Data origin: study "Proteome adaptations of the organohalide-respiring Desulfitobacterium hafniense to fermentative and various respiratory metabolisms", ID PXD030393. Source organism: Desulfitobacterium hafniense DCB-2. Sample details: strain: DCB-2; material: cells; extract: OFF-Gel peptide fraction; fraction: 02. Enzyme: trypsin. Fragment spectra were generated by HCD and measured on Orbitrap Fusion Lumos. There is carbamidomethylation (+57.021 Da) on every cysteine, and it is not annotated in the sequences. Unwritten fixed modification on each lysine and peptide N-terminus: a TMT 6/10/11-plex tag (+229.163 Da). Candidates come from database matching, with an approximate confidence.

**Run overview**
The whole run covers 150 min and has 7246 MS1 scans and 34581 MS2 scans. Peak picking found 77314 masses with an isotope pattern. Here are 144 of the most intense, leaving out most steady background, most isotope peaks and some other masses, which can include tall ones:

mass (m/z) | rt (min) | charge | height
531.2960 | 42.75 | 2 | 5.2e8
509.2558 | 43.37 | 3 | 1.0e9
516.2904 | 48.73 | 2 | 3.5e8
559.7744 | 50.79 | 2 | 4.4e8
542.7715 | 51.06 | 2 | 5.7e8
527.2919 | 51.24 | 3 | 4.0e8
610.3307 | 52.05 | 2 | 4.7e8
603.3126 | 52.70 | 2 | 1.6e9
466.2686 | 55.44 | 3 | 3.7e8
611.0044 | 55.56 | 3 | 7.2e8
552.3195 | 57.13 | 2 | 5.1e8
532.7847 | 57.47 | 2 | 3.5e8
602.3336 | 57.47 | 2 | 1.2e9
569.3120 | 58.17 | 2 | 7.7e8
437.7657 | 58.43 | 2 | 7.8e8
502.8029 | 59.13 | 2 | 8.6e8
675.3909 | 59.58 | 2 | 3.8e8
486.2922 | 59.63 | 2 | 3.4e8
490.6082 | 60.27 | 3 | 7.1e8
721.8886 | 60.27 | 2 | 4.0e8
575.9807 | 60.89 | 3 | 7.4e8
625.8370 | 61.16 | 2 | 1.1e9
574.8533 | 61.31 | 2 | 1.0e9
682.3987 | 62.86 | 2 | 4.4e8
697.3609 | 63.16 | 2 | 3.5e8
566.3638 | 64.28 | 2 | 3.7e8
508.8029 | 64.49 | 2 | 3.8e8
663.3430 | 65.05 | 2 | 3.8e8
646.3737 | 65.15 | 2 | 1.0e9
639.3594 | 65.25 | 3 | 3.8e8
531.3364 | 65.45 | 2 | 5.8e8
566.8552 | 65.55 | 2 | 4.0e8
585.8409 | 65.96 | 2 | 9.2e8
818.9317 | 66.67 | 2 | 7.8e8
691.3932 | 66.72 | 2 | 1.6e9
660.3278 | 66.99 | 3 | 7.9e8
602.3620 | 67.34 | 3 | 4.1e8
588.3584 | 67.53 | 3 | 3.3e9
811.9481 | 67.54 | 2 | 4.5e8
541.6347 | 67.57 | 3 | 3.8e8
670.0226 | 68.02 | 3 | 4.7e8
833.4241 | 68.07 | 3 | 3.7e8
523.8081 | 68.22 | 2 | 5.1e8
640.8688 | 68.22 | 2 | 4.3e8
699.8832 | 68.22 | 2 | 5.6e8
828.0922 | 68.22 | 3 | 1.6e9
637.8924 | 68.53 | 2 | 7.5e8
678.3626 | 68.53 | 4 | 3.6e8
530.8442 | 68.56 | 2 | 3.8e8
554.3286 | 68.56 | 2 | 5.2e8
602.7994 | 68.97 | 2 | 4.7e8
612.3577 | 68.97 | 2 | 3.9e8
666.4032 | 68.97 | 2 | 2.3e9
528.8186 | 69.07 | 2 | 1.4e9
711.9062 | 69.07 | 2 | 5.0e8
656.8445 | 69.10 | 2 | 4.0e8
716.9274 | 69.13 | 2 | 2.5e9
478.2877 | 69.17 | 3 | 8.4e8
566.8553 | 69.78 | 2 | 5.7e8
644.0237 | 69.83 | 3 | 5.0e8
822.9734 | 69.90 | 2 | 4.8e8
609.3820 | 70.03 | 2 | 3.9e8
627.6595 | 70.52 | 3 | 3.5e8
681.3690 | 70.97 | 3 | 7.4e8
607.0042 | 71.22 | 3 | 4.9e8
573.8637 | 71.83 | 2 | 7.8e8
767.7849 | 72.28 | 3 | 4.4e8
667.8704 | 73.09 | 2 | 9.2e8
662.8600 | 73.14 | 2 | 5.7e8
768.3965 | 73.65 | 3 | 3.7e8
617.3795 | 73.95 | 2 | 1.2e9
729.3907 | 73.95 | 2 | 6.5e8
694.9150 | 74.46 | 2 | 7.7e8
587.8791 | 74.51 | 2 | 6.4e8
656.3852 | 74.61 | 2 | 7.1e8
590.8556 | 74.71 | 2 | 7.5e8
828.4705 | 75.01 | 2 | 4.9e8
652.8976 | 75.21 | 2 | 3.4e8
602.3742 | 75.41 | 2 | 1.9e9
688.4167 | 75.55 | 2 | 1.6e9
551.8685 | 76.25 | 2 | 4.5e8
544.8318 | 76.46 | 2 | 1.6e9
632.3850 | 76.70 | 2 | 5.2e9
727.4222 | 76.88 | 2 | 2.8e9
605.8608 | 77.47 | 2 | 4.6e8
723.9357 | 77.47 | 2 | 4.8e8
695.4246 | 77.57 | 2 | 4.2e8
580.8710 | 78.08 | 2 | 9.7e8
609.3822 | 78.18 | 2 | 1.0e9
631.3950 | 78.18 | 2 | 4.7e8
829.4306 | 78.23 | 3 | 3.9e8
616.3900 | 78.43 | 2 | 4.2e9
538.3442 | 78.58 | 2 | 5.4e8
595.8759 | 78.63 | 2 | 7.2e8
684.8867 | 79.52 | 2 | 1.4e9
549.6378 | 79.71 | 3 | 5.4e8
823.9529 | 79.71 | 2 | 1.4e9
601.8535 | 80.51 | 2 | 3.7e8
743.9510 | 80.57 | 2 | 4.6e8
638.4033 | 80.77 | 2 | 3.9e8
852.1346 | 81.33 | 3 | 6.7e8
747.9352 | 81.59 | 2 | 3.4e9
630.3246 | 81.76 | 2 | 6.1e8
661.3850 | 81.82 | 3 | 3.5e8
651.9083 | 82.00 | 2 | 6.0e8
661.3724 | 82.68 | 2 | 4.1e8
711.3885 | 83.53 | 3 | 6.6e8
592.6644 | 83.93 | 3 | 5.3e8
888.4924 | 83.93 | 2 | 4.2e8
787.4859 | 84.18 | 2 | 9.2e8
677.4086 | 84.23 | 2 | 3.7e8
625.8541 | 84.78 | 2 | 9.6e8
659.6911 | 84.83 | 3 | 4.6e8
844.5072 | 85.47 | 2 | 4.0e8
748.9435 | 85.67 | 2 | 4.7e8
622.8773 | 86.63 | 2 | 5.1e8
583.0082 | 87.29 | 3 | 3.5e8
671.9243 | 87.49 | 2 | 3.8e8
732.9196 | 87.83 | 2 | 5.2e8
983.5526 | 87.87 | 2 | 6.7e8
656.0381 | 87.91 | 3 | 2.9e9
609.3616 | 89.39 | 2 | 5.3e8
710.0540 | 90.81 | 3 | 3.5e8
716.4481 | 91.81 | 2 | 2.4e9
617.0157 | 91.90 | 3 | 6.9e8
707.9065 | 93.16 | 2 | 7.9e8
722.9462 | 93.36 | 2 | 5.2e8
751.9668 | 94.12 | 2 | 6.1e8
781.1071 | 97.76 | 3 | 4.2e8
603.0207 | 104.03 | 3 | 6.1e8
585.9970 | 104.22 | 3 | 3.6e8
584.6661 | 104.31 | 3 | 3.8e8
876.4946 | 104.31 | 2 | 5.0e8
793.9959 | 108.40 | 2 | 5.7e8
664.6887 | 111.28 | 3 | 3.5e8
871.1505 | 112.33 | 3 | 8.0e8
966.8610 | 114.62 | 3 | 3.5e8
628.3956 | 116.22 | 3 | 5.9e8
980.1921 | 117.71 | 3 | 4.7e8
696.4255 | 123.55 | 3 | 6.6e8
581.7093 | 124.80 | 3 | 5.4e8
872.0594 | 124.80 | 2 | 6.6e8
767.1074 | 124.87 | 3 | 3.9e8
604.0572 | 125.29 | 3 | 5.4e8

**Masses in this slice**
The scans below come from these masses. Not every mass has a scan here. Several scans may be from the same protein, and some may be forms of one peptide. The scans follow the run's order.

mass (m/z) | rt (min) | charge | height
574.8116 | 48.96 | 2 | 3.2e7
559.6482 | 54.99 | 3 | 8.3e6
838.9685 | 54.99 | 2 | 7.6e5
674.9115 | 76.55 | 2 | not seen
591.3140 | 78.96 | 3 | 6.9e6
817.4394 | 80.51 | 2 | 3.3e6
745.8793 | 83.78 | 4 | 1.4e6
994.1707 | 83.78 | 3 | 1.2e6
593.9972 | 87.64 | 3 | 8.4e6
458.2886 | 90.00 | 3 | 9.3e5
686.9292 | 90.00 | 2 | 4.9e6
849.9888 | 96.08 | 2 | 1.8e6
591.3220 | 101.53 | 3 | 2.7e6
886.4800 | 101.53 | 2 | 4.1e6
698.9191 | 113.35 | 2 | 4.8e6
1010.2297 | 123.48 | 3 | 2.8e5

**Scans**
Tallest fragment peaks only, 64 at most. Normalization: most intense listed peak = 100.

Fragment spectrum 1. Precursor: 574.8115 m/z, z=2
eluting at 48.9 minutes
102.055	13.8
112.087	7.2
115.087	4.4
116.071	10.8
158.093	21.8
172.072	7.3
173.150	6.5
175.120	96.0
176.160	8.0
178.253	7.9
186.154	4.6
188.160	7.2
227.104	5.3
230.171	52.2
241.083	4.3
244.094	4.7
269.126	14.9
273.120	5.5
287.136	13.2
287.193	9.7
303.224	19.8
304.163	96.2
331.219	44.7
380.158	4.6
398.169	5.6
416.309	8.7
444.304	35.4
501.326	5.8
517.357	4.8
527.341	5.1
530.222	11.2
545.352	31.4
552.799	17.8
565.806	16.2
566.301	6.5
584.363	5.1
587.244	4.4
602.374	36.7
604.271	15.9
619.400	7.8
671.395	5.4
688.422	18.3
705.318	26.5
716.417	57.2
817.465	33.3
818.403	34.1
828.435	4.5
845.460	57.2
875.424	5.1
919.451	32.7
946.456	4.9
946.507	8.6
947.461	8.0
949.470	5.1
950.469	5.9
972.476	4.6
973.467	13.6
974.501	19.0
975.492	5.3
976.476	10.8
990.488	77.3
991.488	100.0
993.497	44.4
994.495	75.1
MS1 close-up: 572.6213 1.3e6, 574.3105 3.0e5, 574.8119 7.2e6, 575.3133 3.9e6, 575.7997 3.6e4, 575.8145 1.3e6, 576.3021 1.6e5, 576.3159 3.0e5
Putative peptide: TLTGNEER [very high, 99%]
Protein: Phage protein (Dhaf_2698, B8FWB2)
Marked peaks:
- y2+, 304.163
- y1+, 175.120
- b5+, 716.417
- b6+, 845.460
- intact tag, 230.171
- b1+, 331.219
- b4+, 602.374
- b2+, 444.304
- y7+, 818.403
- a6+, 817.465
- b3+, 545.352
- y6+, 705.318
- y1-NH3+, 158.093
- a1+, 303.224
- b7+, 974.501
- a5+, 688.422
- prec-H2O++, 565.806
- y5+, 604.271
- Imm-E, 102.055
- y2-NH3+, 287.136
- y4-NH3+, 530.222
- a2+, 416.309
- a7+, 946.507
- internal-GN, 172.072
- Imm-R-NH3, 112.087
- prec-NH3++, 566.301
- internal-TGN, 273.120
- b4-H2O+, 584.363
- b3-H2O+, 527.341
- a3+, 517.357
- internal-NE, 244.094
- b6-NH3+, 828.435
- y5-NH3+, 587.244

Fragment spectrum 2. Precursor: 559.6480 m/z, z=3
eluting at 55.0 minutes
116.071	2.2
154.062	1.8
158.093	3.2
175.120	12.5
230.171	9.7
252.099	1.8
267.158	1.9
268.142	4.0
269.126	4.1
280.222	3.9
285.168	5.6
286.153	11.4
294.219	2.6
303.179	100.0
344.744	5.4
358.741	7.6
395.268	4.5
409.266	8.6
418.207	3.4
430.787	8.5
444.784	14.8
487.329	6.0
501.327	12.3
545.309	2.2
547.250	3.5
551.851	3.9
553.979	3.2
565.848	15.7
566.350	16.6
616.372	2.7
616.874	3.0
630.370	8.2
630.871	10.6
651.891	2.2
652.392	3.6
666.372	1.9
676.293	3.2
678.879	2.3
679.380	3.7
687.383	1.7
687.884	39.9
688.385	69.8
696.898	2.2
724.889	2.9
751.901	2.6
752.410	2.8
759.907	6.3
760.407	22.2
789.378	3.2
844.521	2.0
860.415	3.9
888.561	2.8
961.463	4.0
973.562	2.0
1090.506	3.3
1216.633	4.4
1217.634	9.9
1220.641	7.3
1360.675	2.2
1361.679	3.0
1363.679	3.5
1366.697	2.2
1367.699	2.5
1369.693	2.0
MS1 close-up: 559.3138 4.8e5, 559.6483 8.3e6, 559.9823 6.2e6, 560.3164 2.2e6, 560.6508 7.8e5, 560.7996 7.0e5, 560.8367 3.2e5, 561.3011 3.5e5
Putative peptide: KETALEEDQR [very high, 99%]
Protein: Flagellar Assembly Protein A N-terminal region domain-containing protein (Dhaf_4099, B8FTL6)
Marked peaks:
- y2+, 303.179
- b8++, 687.884
- b6++ 13C, 566.350
- b6++, 565.848
- b4++, 444.784
- y1+, 175.120
- b5++, 501.327
- y2-NH3+, 286.153
- b7++ 13C, 630.871
- intact tag, 230.171
- b3++, 409.266
- b7++, 630.370
- b2++, 358.741
- y2-H2O+, 285.168
- y8+, 961.463
- y7+, 860.415
- b8-H2O++ 13C, 679.380
- y4+, 547.250
- y3+, 418.207
- y9+, 1090.506
- y5+, 676.293
- y1-NH3+, 158.093
- y6+, 789.378
- b4+, 888.561
- b1++, 294.219
- b8-H2O++, 678.879

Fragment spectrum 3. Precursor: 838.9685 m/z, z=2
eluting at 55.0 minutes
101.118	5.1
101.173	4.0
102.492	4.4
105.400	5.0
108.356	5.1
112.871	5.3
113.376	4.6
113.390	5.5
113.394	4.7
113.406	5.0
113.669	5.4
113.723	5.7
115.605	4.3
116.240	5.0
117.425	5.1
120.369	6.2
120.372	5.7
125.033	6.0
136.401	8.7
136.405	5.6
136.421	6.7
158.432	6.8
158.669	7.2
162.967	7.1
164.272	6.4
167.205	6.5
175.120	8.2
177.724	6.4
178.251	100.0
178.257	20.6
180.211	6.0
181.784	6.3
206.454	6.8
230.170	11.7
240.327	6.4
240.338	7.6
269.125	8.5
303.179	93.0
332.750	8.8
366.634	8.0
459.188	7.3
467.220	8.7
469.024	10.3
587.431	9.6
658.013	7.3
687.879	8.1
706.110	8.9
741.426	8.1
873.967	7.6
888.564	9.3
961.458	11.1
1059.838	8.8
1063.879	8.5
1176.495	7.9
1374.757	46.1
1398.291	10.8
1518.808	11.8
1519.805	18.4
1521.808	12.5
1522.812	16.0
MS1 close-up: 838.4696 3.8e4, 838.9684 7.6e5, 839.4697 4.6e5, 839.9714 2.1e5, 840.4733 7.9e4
The same neutral mass as scan 2, at another charge and at about the same time. The peaks in common include scan 2's b4+, b8++, y1+, y2+ and y8+.
Putative peptide: KETALEEDQR [very high, 98%]
Protein: Flagellar Assembly Protein A N-terminal region domain-containing protein (Dhaf_4099, B8FTL6)
Marked peaks:
- y2+, 303.179
- b8+, 1374.757
- intact tag, 230.170
- y8+, 961.458
- b1+, 587.431
- b4+, 888.564
- y1+, 175.120
- b8++, 687.879

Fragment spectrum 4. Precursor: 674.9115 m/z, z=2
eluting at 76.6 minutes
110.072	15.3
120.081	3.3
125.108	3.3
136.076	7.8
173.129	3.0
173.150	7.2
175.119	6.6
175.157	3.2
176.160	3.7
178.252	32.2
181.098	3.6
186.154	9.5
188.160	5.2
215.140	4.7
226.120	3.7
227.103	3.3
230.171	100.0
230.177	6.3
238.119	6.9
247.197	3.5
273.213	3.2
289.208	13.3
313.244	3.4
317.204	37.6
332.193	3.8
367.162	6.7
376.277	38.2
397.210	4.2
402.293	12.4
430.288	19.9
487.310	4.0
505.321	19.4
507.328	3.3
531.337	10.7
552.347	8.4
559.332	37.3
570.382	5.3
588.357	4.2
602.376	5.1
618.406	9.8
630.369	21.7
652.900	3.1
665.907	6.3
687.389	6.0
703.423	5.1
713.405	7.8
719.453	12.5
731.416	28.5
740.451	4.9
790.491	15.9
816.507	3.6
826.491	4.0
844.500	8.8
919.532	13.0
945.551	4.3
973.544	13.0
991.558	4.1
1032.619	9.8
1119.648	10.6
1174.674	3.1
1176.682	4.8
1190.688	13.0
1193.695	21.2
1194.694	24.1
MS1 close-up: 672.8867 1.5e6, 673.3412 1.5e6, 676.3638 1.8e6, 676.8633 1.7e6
Putative peptide: SIEATIEK [very high, 99%]
Protein: Phage protein (Dhaf_1414, B8FNU5)
Marked peaks:
- intact tag, 230.171
- y1+, 376.277
- b1+, 317.204
- b3+, 559.332
- b5+, 731.416
- b4+, 630.369
- b2+, 430.288
- y2+, 505.321
- y5+, 790.491
- a1+, 289.208
- b7+, 973.544
- y6+, 919.532
- y4+, 719.453
- a2+, 402.293
- a3+, 531.337
- y3+, 618.406
- y7+, 1032.619
- b6+, 844.500
- b5-H2O+, 713.405
- prec-H2O++, 665.907
- a5+, 703.423
- a4+, 602.376
- internal-TI, 215.140
- a7+, 945.551
- y2-H2O+, 487.310
- b6-H2O+, 826.491
- a6+, 816.507

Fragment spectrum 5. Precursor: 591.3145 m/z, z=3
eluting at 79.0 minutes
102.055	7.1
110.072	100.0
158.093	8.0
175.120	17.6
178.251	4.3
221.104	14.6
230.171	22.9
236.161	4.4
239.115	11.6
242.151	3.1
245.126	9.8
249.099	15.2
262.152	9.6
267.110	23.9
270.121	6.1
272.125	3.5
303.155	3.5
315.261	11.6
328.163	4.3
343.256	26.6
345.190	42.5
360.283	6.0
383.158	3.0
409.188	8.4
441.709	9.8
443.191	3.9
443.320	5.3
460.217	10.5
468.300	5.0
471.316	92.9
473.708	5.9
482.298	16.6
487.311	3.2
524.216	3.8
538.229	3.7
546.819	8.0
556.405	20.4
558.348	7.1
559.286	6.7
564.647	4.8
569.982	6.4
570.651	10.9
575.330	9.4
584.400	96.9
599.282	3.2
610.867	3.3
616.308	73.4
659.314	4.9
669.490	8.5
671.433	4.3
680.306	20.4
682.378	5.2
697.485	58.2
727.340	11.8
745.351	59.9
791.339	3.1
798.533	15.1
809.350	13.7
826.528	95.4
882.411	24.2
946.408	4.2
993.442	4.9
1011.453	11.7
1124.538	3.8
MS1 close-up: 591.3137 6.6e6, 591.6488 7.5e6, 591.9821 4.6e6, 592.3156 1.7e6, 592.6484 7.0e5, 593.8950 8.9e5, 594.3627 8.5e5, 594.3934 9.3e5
Putative peptide: IQLLEHEGVDM[+15.9949]SR [very high, 99%]
Protein: Methylated-DNA--protein-cysteine methyltransferase (Dhaf_4647, B8FXP5)
Marked peaks:
- Imm-H, 110.072
- b3+, 584.400
- b5+, 826.528
- b2+, 471.316
- y6-CH4SO+, 616.308
- y7-CH4SO+, 745.351
- b4+, 697.485
- y3-CH4SO+, 345.190
- b1+, 343.256
- y8-CH4SO+, 882.411
- internal-EH, 267.110
- intact tag, 230.171
- a3+, 556.405
- y6+, 680.306
- y1+, 175.120
- b6++, 482.298
- internal-EH-H2O, 249.099
- a5+, 798.533
- y7+, 809.350
- y9-CH4SO+, 1011.453
- internal-EH-CO, 239.115
- a1+, 315.261
- y4-CH4SO+, 460.217
- y8-CH4SO++, 441.709
- y2-NH3+, 245.126
- y2+, 262.152
- b8++, 575.330
- a4+, 669.490
- y3+, 409.188
- b7++, 546.819
- y1-NH3+, 158.093
- Imm-E, 102.055
- y5-CH4SO+, 559.286
- prec-CH4SO+++, 569.982
- y8++, 473.708
- a2+, 443.320
- b10++, 682.378
- y8+, 946.408
- y4+, 524.216
- y10-CH4SO+, 1124.538
- y9++, 538.229
- internal-GVD, 272.125
- internal-QL, 242.151
- y7-H2O+, 791.339

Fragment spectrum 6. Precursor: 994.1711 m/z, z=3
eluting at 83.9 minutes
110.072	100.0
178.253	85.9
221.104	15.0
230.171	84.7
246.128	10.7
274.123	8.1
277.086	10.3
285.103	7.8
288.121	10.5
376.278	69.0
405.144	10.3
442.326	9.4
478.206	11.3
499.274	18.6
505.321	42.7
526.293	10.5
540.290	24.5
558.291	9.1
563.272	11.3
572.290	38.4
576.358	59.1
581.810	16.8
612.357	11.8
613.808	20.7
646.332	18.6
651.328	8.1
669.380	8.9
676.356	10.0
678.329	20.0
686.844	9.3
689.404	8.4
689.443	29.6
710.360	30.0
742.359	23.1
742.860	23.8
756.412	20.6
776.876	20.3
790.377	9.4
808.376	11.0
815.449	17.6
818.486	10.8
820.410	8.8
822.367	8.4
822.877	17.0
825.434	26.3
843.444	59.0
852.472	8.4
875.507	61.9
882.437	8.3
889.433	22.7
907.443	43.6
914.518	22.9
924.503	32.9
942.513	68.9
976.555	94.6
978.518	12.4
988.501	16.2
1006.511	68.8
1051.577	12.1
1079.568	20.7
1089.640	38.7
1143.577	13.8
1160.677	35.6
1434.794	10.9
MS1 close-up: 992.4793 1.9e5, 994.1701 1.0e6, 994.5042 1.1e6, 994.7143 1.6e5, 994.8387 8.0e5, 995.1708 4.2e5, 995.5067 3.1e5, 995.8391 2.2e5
Putative peptide: GM[+15.9949]ELGSSVHM[+15.9949]EQCIAITGEIAEK [very high, 99%]
Protein: C_GCAxxG_C_C family protein (Dhaf_1199, B8G142)
Marked peaks:
- Imm-H, 110.072
- y7+, 976.555
- intact tag, 230.171
- y1+, 376.278
- b8-CH4SO+, 942.513
- b8+, 1006.511
- y6+, 875.507
- y3+, 576.358
- b7-CH4SO+, 843.444
- b7+, 907.443
- y2+, 505.321
- y8+, 1089.640
- b9++, 572.290
- y9+, 1160.677
- y4+, 689.443
- b7-H2O+, 889.433
- b9-CH4SO+, 1079.568
- b6-CH4SO+, 756.412
- b3-CH4SO+, 499.274
- prec-NH3+++, 988.501
- b9+, 1143.577
- a8+, 978.518
- b4-CH4SO+, 612.357
- b3+, 563.272
- y5+, 818.486
- internal-CI-CO, 246.128
- internal-TGE, 288.121
- internal-M[+15.9949]EQ, 405.144
- internal-M[+15.9949]E, 277.086
- b4+, 676.356
- b5-CH4SO+, 669.380
- b6+, 820.410
- internal-CI, 274.123
- internal-HM[+15.9949], 285.103

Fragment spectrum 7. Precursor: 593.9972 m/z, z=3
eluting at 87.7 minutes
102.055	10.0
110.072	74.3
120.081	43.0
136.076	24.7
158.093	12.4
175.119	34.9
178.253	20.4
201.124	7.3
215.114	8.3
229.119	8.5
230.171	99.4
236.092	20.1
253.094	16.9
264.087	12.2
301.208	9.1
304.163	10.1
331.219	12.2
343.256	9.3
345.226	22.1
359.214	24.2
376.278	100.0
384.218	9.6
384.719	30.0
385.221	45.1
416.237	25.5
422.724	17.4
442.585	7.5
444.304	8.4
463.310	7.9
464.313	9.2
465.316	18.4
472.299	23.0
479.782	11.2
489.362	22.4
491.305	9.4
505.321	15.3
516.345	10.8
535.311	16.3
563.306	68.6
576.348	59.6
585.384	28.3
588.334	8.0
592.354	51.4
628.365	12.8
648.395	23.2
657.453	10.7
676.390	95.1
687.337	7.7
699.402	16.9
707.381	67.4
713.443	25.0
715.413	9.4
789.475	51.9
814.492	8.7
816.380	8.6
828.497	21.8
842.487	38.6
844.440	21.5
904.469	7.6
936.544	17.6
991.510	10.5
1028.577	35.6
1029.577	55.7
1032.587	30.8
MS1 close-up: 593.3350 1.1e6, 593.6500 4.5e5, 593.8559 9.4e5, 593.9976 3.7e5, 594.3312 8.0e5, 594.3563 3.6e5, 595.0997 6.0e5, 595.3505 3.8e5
Putative peptide: GEFIIFHDSEK [very high, 98%]
Protein: Phage-like element pbsx protein XkdK (Dhaf_4803, B8FZ46)
Marked peaks:
- y1+, 376.278
- intact tag, 230.171
- b4+, 676.390
- Imm-H, 110.072
- b3+, 563.306
- y4+, 707.381
- b5+, 789.475
- y3+, 592.354
- Imm-F, 120.081
- b2+, 416.237
- a4+, 648.395
- y5+, 844.440
- b6+, 936.544
- y5++, 422.724
- internal-HD, 253.094
- a3+, 535.311
- y2+, 505.321
- y6+, 991.510
- Imm-E, 102.055

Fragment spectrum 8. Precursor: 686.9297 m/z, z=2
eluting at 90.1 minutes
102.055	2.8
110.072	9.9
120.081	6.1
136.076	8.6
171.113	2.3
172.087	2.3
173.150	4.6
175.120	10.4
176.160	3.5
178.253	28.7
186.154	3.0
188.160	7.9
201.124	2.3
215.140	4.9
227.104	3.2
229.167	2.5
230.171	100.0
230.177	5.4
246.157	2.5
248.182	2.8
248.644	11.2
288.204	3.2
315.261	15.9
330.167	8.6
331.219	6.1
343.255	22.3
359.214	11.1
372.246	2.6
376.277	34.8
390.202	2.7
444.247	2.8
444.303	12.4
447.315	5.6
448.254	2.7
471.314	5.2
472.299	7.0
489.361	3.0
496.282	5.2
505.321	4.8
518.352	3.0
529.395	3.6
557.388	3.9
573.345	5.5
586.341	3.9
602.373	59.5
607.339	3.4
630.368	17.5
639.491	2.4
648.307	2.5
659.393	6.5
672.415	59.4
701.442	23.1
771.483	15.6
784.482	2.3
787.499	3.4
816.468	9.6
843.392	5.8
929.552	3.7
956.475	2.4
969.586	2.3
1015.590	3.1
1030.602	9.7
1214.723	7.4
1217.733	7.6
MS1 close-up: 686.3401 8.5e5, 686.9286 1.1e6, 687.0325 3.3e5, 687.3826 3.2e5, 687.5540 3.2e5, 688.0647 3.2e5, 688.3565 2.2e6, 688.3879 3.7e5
Putative peptide: ITLDVPEK [very high, 99%]
Protein: Flagellar Assembly Protein A N-terminal region domain-containing protein (Dhaf_4099, B8FTL6)
Marked peaks:
- intact tag, 230.171
- y3+, 602.373
- b4+, 672.415
- y1+, 376.277
- y4+, 701.442
- b1+, 343.255
- a1+, 315.261
- b5+, 771.483
- b2+, 444.303
- y7+, 1030.602
- y5+, 816.468
- internal-TLD, 330.167
- internal-TL, 215.140
- y2+, 505.321
- b3+, 557.388
- y6+, 929.552
- a3+, 529.395
- internal-PE, 227.104
- Imm-E, 102.055

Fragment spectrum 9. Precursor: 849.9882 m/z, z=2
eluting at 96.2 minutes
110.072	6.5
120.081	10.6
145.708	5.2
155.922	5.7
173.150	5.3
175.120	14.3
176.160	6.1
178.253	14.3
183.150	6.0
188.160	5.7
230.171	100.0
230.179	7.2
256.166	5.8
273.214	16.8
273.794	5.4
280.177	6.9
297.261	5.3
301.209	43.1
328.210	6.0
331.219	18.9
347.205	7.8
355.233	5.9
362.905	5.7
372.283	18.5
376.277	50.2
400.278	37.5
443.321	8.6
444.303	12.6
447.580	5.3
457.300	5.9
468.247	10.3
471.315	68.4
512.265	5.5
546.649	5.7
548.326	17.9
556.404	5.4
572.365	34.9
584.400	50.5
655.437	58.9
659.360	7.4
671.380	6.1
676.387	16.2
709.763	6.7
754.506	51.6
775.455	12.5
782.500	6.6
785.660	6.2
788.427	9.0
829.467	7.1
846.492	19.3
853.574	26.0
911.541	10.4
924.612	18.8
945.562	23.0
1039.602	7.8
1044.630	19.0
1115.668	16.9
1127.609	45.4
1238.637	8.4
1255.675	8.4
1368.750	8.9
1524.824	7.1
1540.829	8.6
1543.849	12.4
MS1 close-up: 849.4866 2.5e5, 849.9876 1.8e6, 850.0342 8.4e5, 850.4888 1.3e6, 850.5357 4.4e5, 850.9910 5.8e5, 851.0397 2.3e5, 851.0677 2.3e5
Putative peptide: TLQPIEQLAETAR [very high, 99%]
Protein: histidine kinase (Dhaf_2230, B8FSQ2)
Marked peaks:
- intact tag, 230.171
- a5+, 754.506
- y10+, 1127.609
- b3+, 572.365
- b1+, 331.219
- y1+, 175.120
- b2+, 444.303
- b6+, 911.541
- y7+, 788.427
- y12+, 1368.750
- y11+, 1255.675
- y11-NH3+, 1238.637
- b7+, 1039.602
- y3+, 347.205
- b5+, 782.500

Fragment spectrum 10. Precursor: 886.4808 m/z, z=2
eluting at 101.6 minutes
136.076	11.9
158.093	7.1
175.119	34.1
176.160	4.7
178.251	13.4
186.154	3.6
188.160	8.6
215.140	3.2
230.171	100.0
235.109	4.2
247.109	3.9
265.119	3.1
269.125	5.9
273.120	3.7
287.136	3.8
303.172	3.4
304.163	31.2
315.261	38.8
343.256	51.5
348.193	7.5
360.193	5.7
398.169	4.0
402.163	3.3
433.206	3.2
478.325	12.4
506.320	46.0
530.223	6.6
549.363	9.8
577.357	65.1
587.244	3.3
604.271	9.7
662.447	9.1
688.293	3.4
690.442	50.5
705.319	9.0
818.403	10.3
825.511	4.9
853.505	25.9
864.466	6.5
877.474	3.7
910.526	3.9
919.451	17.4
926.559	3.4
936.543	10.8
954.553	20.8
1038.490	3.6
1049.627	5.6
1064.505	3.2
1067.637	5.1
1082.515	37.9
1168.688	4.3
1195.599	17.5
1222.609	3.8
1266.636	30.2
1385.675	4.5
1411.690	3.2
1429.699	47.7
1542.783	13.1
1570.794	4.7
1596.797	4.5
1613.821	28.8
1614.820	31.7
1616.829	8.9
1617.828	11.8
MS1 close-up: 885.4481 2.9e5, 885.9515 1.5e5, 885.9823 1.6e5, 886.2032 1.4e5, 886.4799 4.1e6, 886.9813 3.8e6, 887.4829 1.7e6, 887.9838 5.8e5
Relative to scan 1, this peptide measures about 623.34 Da heavier. The peaks in common include scan 1's y1+, y2+, y5+, y6+ and y7+. Moved by the same mass: that scan's b1+ to 954.553 (b6+ here), b2+ to 1067.637 (b7+ here), b3+ to 1168.688 (b8+ here).
Putative peptide: LYAIYTLTGNEER [very high, 99%]
Protein: Phage protein (Dhaf_2698, B8FWB2)
Marked peaks:
- intact tag, 230.171
- b3+, 577.357
- b1+, 343.256
- b4+, 690.442
- y12+, 1429.699
- b2+, 506.320
- a1+, 315.261
- y9+, 1082.515
- y1+, 175.119
- y2+, 304.163
- y11+, 1266.636
- b5+, 853.505
- b6+, 954.553
- y10+, 1195.599
- y8+, 919.451
- a2+, 478.325
- Imm-Y, 136.076
- b6-H2O+, 936.543
- y7+, 818.403
- a3+, 549.363
- y5+, 604.271
- a4+, 662.447
- y6+, 705.319
- internal-YAI, 348.193
- y1-NH3+, 158.093
- y4-NH3+, 530.223
- b7-H2O+, 1049.627
- b7+, 1067.637
- a5+, 825.511
- b8+, 1168.688
- internal-YA, 235.109
- internal-YT-H2O, 247.109
- y2-NH3+, 287.136
- internal-TGN, 273.120
- prec-H2O++, 877.474
- y6-NH3+, 688.293
- a6+, 926.559
- internal-TGNE, 402.163
- y5-NH3+, 587.244
- y3+, 433.206
- internal-TL, 215.140
- y9-H2O+, 1064.505
- y12-H2O+, 1411.690
- internal-YT, 265.119

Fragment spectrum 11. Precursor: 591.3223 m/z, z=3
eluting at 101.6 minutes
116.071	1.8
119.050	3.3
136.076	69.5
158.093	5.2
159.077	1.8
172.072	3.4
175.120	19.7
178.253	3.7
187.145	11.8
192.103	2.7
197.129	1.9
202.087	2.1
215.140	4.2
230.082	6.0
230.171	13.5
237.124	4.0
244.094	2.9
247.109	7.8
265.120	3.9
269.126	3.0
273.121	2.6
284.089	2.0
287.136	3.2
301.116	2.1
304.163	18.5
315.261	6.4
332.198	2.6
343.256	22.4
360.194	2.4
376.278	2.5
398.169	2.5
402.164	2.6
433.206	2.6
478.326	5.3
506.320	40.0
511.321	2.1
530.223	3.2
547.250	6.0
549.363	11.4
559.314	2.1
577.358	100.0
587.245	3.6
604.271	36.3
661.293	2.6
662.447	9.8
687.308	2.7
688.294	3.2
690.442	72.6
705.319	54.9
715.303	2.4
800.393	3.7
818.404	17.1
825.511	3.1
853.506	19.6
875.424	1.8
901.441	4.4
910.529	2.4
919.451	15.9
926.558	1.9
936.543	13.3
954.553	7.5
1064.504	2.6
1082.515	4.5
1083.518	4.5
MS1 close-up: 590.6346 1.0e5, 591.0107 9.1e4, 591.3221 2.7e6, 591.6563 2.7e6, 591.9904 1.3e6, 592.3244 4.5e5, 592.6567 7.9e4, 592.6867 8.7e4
Same neutral mass as scan 10, in a different charge state and at about the same time. Shared peaks include that scan's y1+, y2+, y3+, y5+, y6+, y7+, y8+ and y9+.
Putative peptide: LYAIYTLTGNEER [very high, 99%]
Protein: Phage protein (Dhaf_2698, B8FWB2)
Marked peaks:
- b3+, 577.358
- b4+, 690.442
- Imm-Y, 136.076
- y6+, 705.319
- b2+, 506.320
- y5+, 604.271
- b1+, 343.256
- y1+, 175.120
- b5+, 853.506
- y2+, 304.163
- y7+, 818.404
- y8+, 919.451
- intact tag, 230.171
- b6-H2O+, 936.543
- internal-TL-CO, 187.145
- a3+, 549.363
- a4+, 662.447
- b6+, 954.553
- a1+, 315.261
- y4+, 547.250
- a2+, 478.326
- y1-NH3+, 158.093
- y9+ 13C, 1083.518
- y9+, 1082.515
- y8-H2O+, 901.441
- internal-TL, 215.140
- y4-H2O++, 265.120
- y7-H2O+, 800.393
- y5-NH3+, 587.245
- internal-GN, 172.072
- y2-NH3+, 287.136
- y4-NH3+, 530.223
- y6-NH3+, 688.294
- a5+, 825.511
- internal-NE, 244.094
- y6-H2O+, 687.308
- y3+, 433.206
- y9-H2O+, 1064.504
- internal-TGNE, 402.164
- internal-TGN, 273.121
- internal-GNE, 301.116
- a6+, 926.558
- internal-TL-H2O, 197.129
- internal-TG, 159.077

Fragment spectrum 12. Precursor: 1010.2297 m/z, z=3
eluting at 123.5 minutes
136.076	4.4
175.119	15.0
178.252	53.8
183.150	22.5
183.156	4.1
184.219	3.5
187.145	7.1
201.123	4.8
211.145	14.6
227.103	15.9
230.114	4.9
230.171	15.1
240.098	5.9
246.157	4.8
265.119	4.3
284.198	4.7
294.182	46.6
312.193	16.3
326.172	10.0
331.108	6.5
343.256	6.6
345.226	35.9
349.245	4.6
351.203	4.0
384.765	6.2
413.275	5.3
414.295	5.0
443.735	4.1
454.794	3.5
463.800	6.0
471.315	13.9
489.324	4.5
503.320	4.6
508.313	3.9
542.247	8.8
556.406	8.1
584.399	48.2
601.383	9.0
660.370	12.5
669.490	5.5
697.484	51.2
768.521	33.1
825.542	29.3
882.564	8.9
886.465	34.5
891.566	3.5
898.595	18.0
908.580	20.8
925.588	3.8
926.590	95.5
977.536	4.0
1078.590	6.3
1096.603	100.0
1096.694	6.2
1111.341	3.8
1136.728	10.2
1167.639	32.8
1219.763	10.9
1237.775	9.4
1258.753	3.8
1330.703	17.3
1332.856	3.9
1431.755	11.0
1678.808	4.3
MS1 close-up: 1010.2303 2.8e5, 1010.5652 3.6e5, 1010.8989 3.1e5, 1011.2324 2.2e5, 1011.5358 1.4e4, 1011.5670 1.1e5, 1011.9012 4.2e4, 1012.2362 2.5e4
Putative peptide: IAGLIAGTPLTISCTYAPLPEVTDVAR [very high, 99%]
Protein: Phage-like element pbsx protein XkdK (Dhaf_4803, B8FZ46)
Marked peaks:
- y10+, 1096.603
- b8+, 926.590
- b5+, 697.484
- b4+, 584.399
- internal-TPL-H2O, 294.182
- y3+, 345.226
- y8+, 886.465
- b6+, 768.521
- y11+, 1167.639
- b7+, 825.542
- internal-PL-CO, 183.150
- b8-H2O+, 908.580
- a8+, 898.595
- y12+, 1330.703
- internal-TPL, 312.193
- internal-PE, 227.103
- intact tag, 230.171
- y1+, 175.119
- internal-PL, 211.145
- b3+, 471.315
- y6+, 660.370
- y13+, 1431.755
- b11-H2O+, 1219.763
- b10+, 1136.728
- internal-PEV, 326.172
- b11+, 1237.775
- internal-PEVTD, 542.247
- a4+, 556.406
- b1+, 343.256
- y10-H2O+, 1078.590
- a5+, 669.490
- b2+, 414.295
- internal-AGT, 230.114
- y2+, 246.157
- internal-IS, 201.123
- internal-GLI, 284.198
- Imm-Y, 136.076
- y15+, 1678.808
- internal-TY, 265.119
- y8++, 443.735
- b12-H2O+, 1332.856

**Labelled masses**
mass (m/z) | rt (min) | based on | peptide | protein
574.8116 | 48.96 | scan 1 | TLTGNEER | Phage protein (B8FWB2)
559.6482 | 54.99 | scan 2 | KETALEEDQR | Flagellar Assembly Protein A N-terminal region domain-containing protein (B8FTL6)
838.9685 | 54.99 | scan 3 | KETALEEDQR | Flagellar Assembly Protein A N-terminal region domain-containing protein (B8FTL6)
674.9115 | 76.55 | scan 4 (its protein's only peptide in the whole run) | SIEATIEK | Phage protein (B8FNU5) (rests on one peptide)
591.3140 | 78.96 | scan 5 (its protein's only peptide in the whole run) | IQLLEHEGVDM[+15.9949]SR | Methylated-DNA--protein-cysteine methyltransferase (B8FXP5) (rests on one peptide)
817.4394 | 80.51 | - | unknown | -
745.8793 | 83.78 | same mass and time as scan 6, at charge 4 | GM[+15.9949]ELGSSVHM[+15.9949]EQCIAITGEIAEK | C_GCAxxG_C_C family protein (B8G142)
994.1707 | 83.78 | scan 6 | GM[+15.9949]ELGSSVHM[+15.9949]EQCIAITGEIAEK | C_GCAxxG_C_C family protein (B8G142)
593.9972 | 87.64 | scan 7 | GEFIIFHDSEK | Phage-like element pbsx protein XkdK (B8FZ46)
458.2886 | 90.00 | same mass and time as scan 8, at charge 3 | ITLDVPEK | Flagellar Assembly Protein A N-terminal region domain-containing protein (B8FTL6)
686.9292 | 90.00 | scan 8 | ITLDVPEK | Flagellar Assembly Protein A N-terminal region domain-containing protein (B8FTL6)
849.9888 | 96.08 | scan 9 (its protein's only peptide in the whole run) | TLQPIEQLAETAR | histidine kinase (B8FSQ2) (rests on one peptide)
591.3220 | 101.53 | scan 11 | LYAIYTLTGNEER | Phage protein (B8FWB2)
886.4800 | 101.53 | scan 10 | LYAIYTLTGNEER | Phage protein (B8FWB2)
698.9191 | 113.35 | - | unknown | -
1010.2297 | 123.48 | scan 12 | IAGLIAGTPLTISCTYAPLPEVTDVAR | Phage-like element pbsx protein XkdK (B8FZ46)

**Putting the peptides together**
- Scans 1, 10 and 11: 2 peptides of Phage protein (Dhaf_2698, B8FWB2). These scans cover residues 4-16 of its 70 residues.
- Scans 2, 3 and 8: 2 peptides of Flagellar Assembly Protein A N-terminal region domain-containing protein (Dhaf_4099, B8FTL6). These scans cover residues 193-202 and 472-479 of its 598 residues.
- Scans 7 and 12: 2 peptides of Phage-like element pbsx protein XkdK (Dhaf_4803, B8FZ46). These scans cover residues 168-194 and 207-217 of its 356 residues.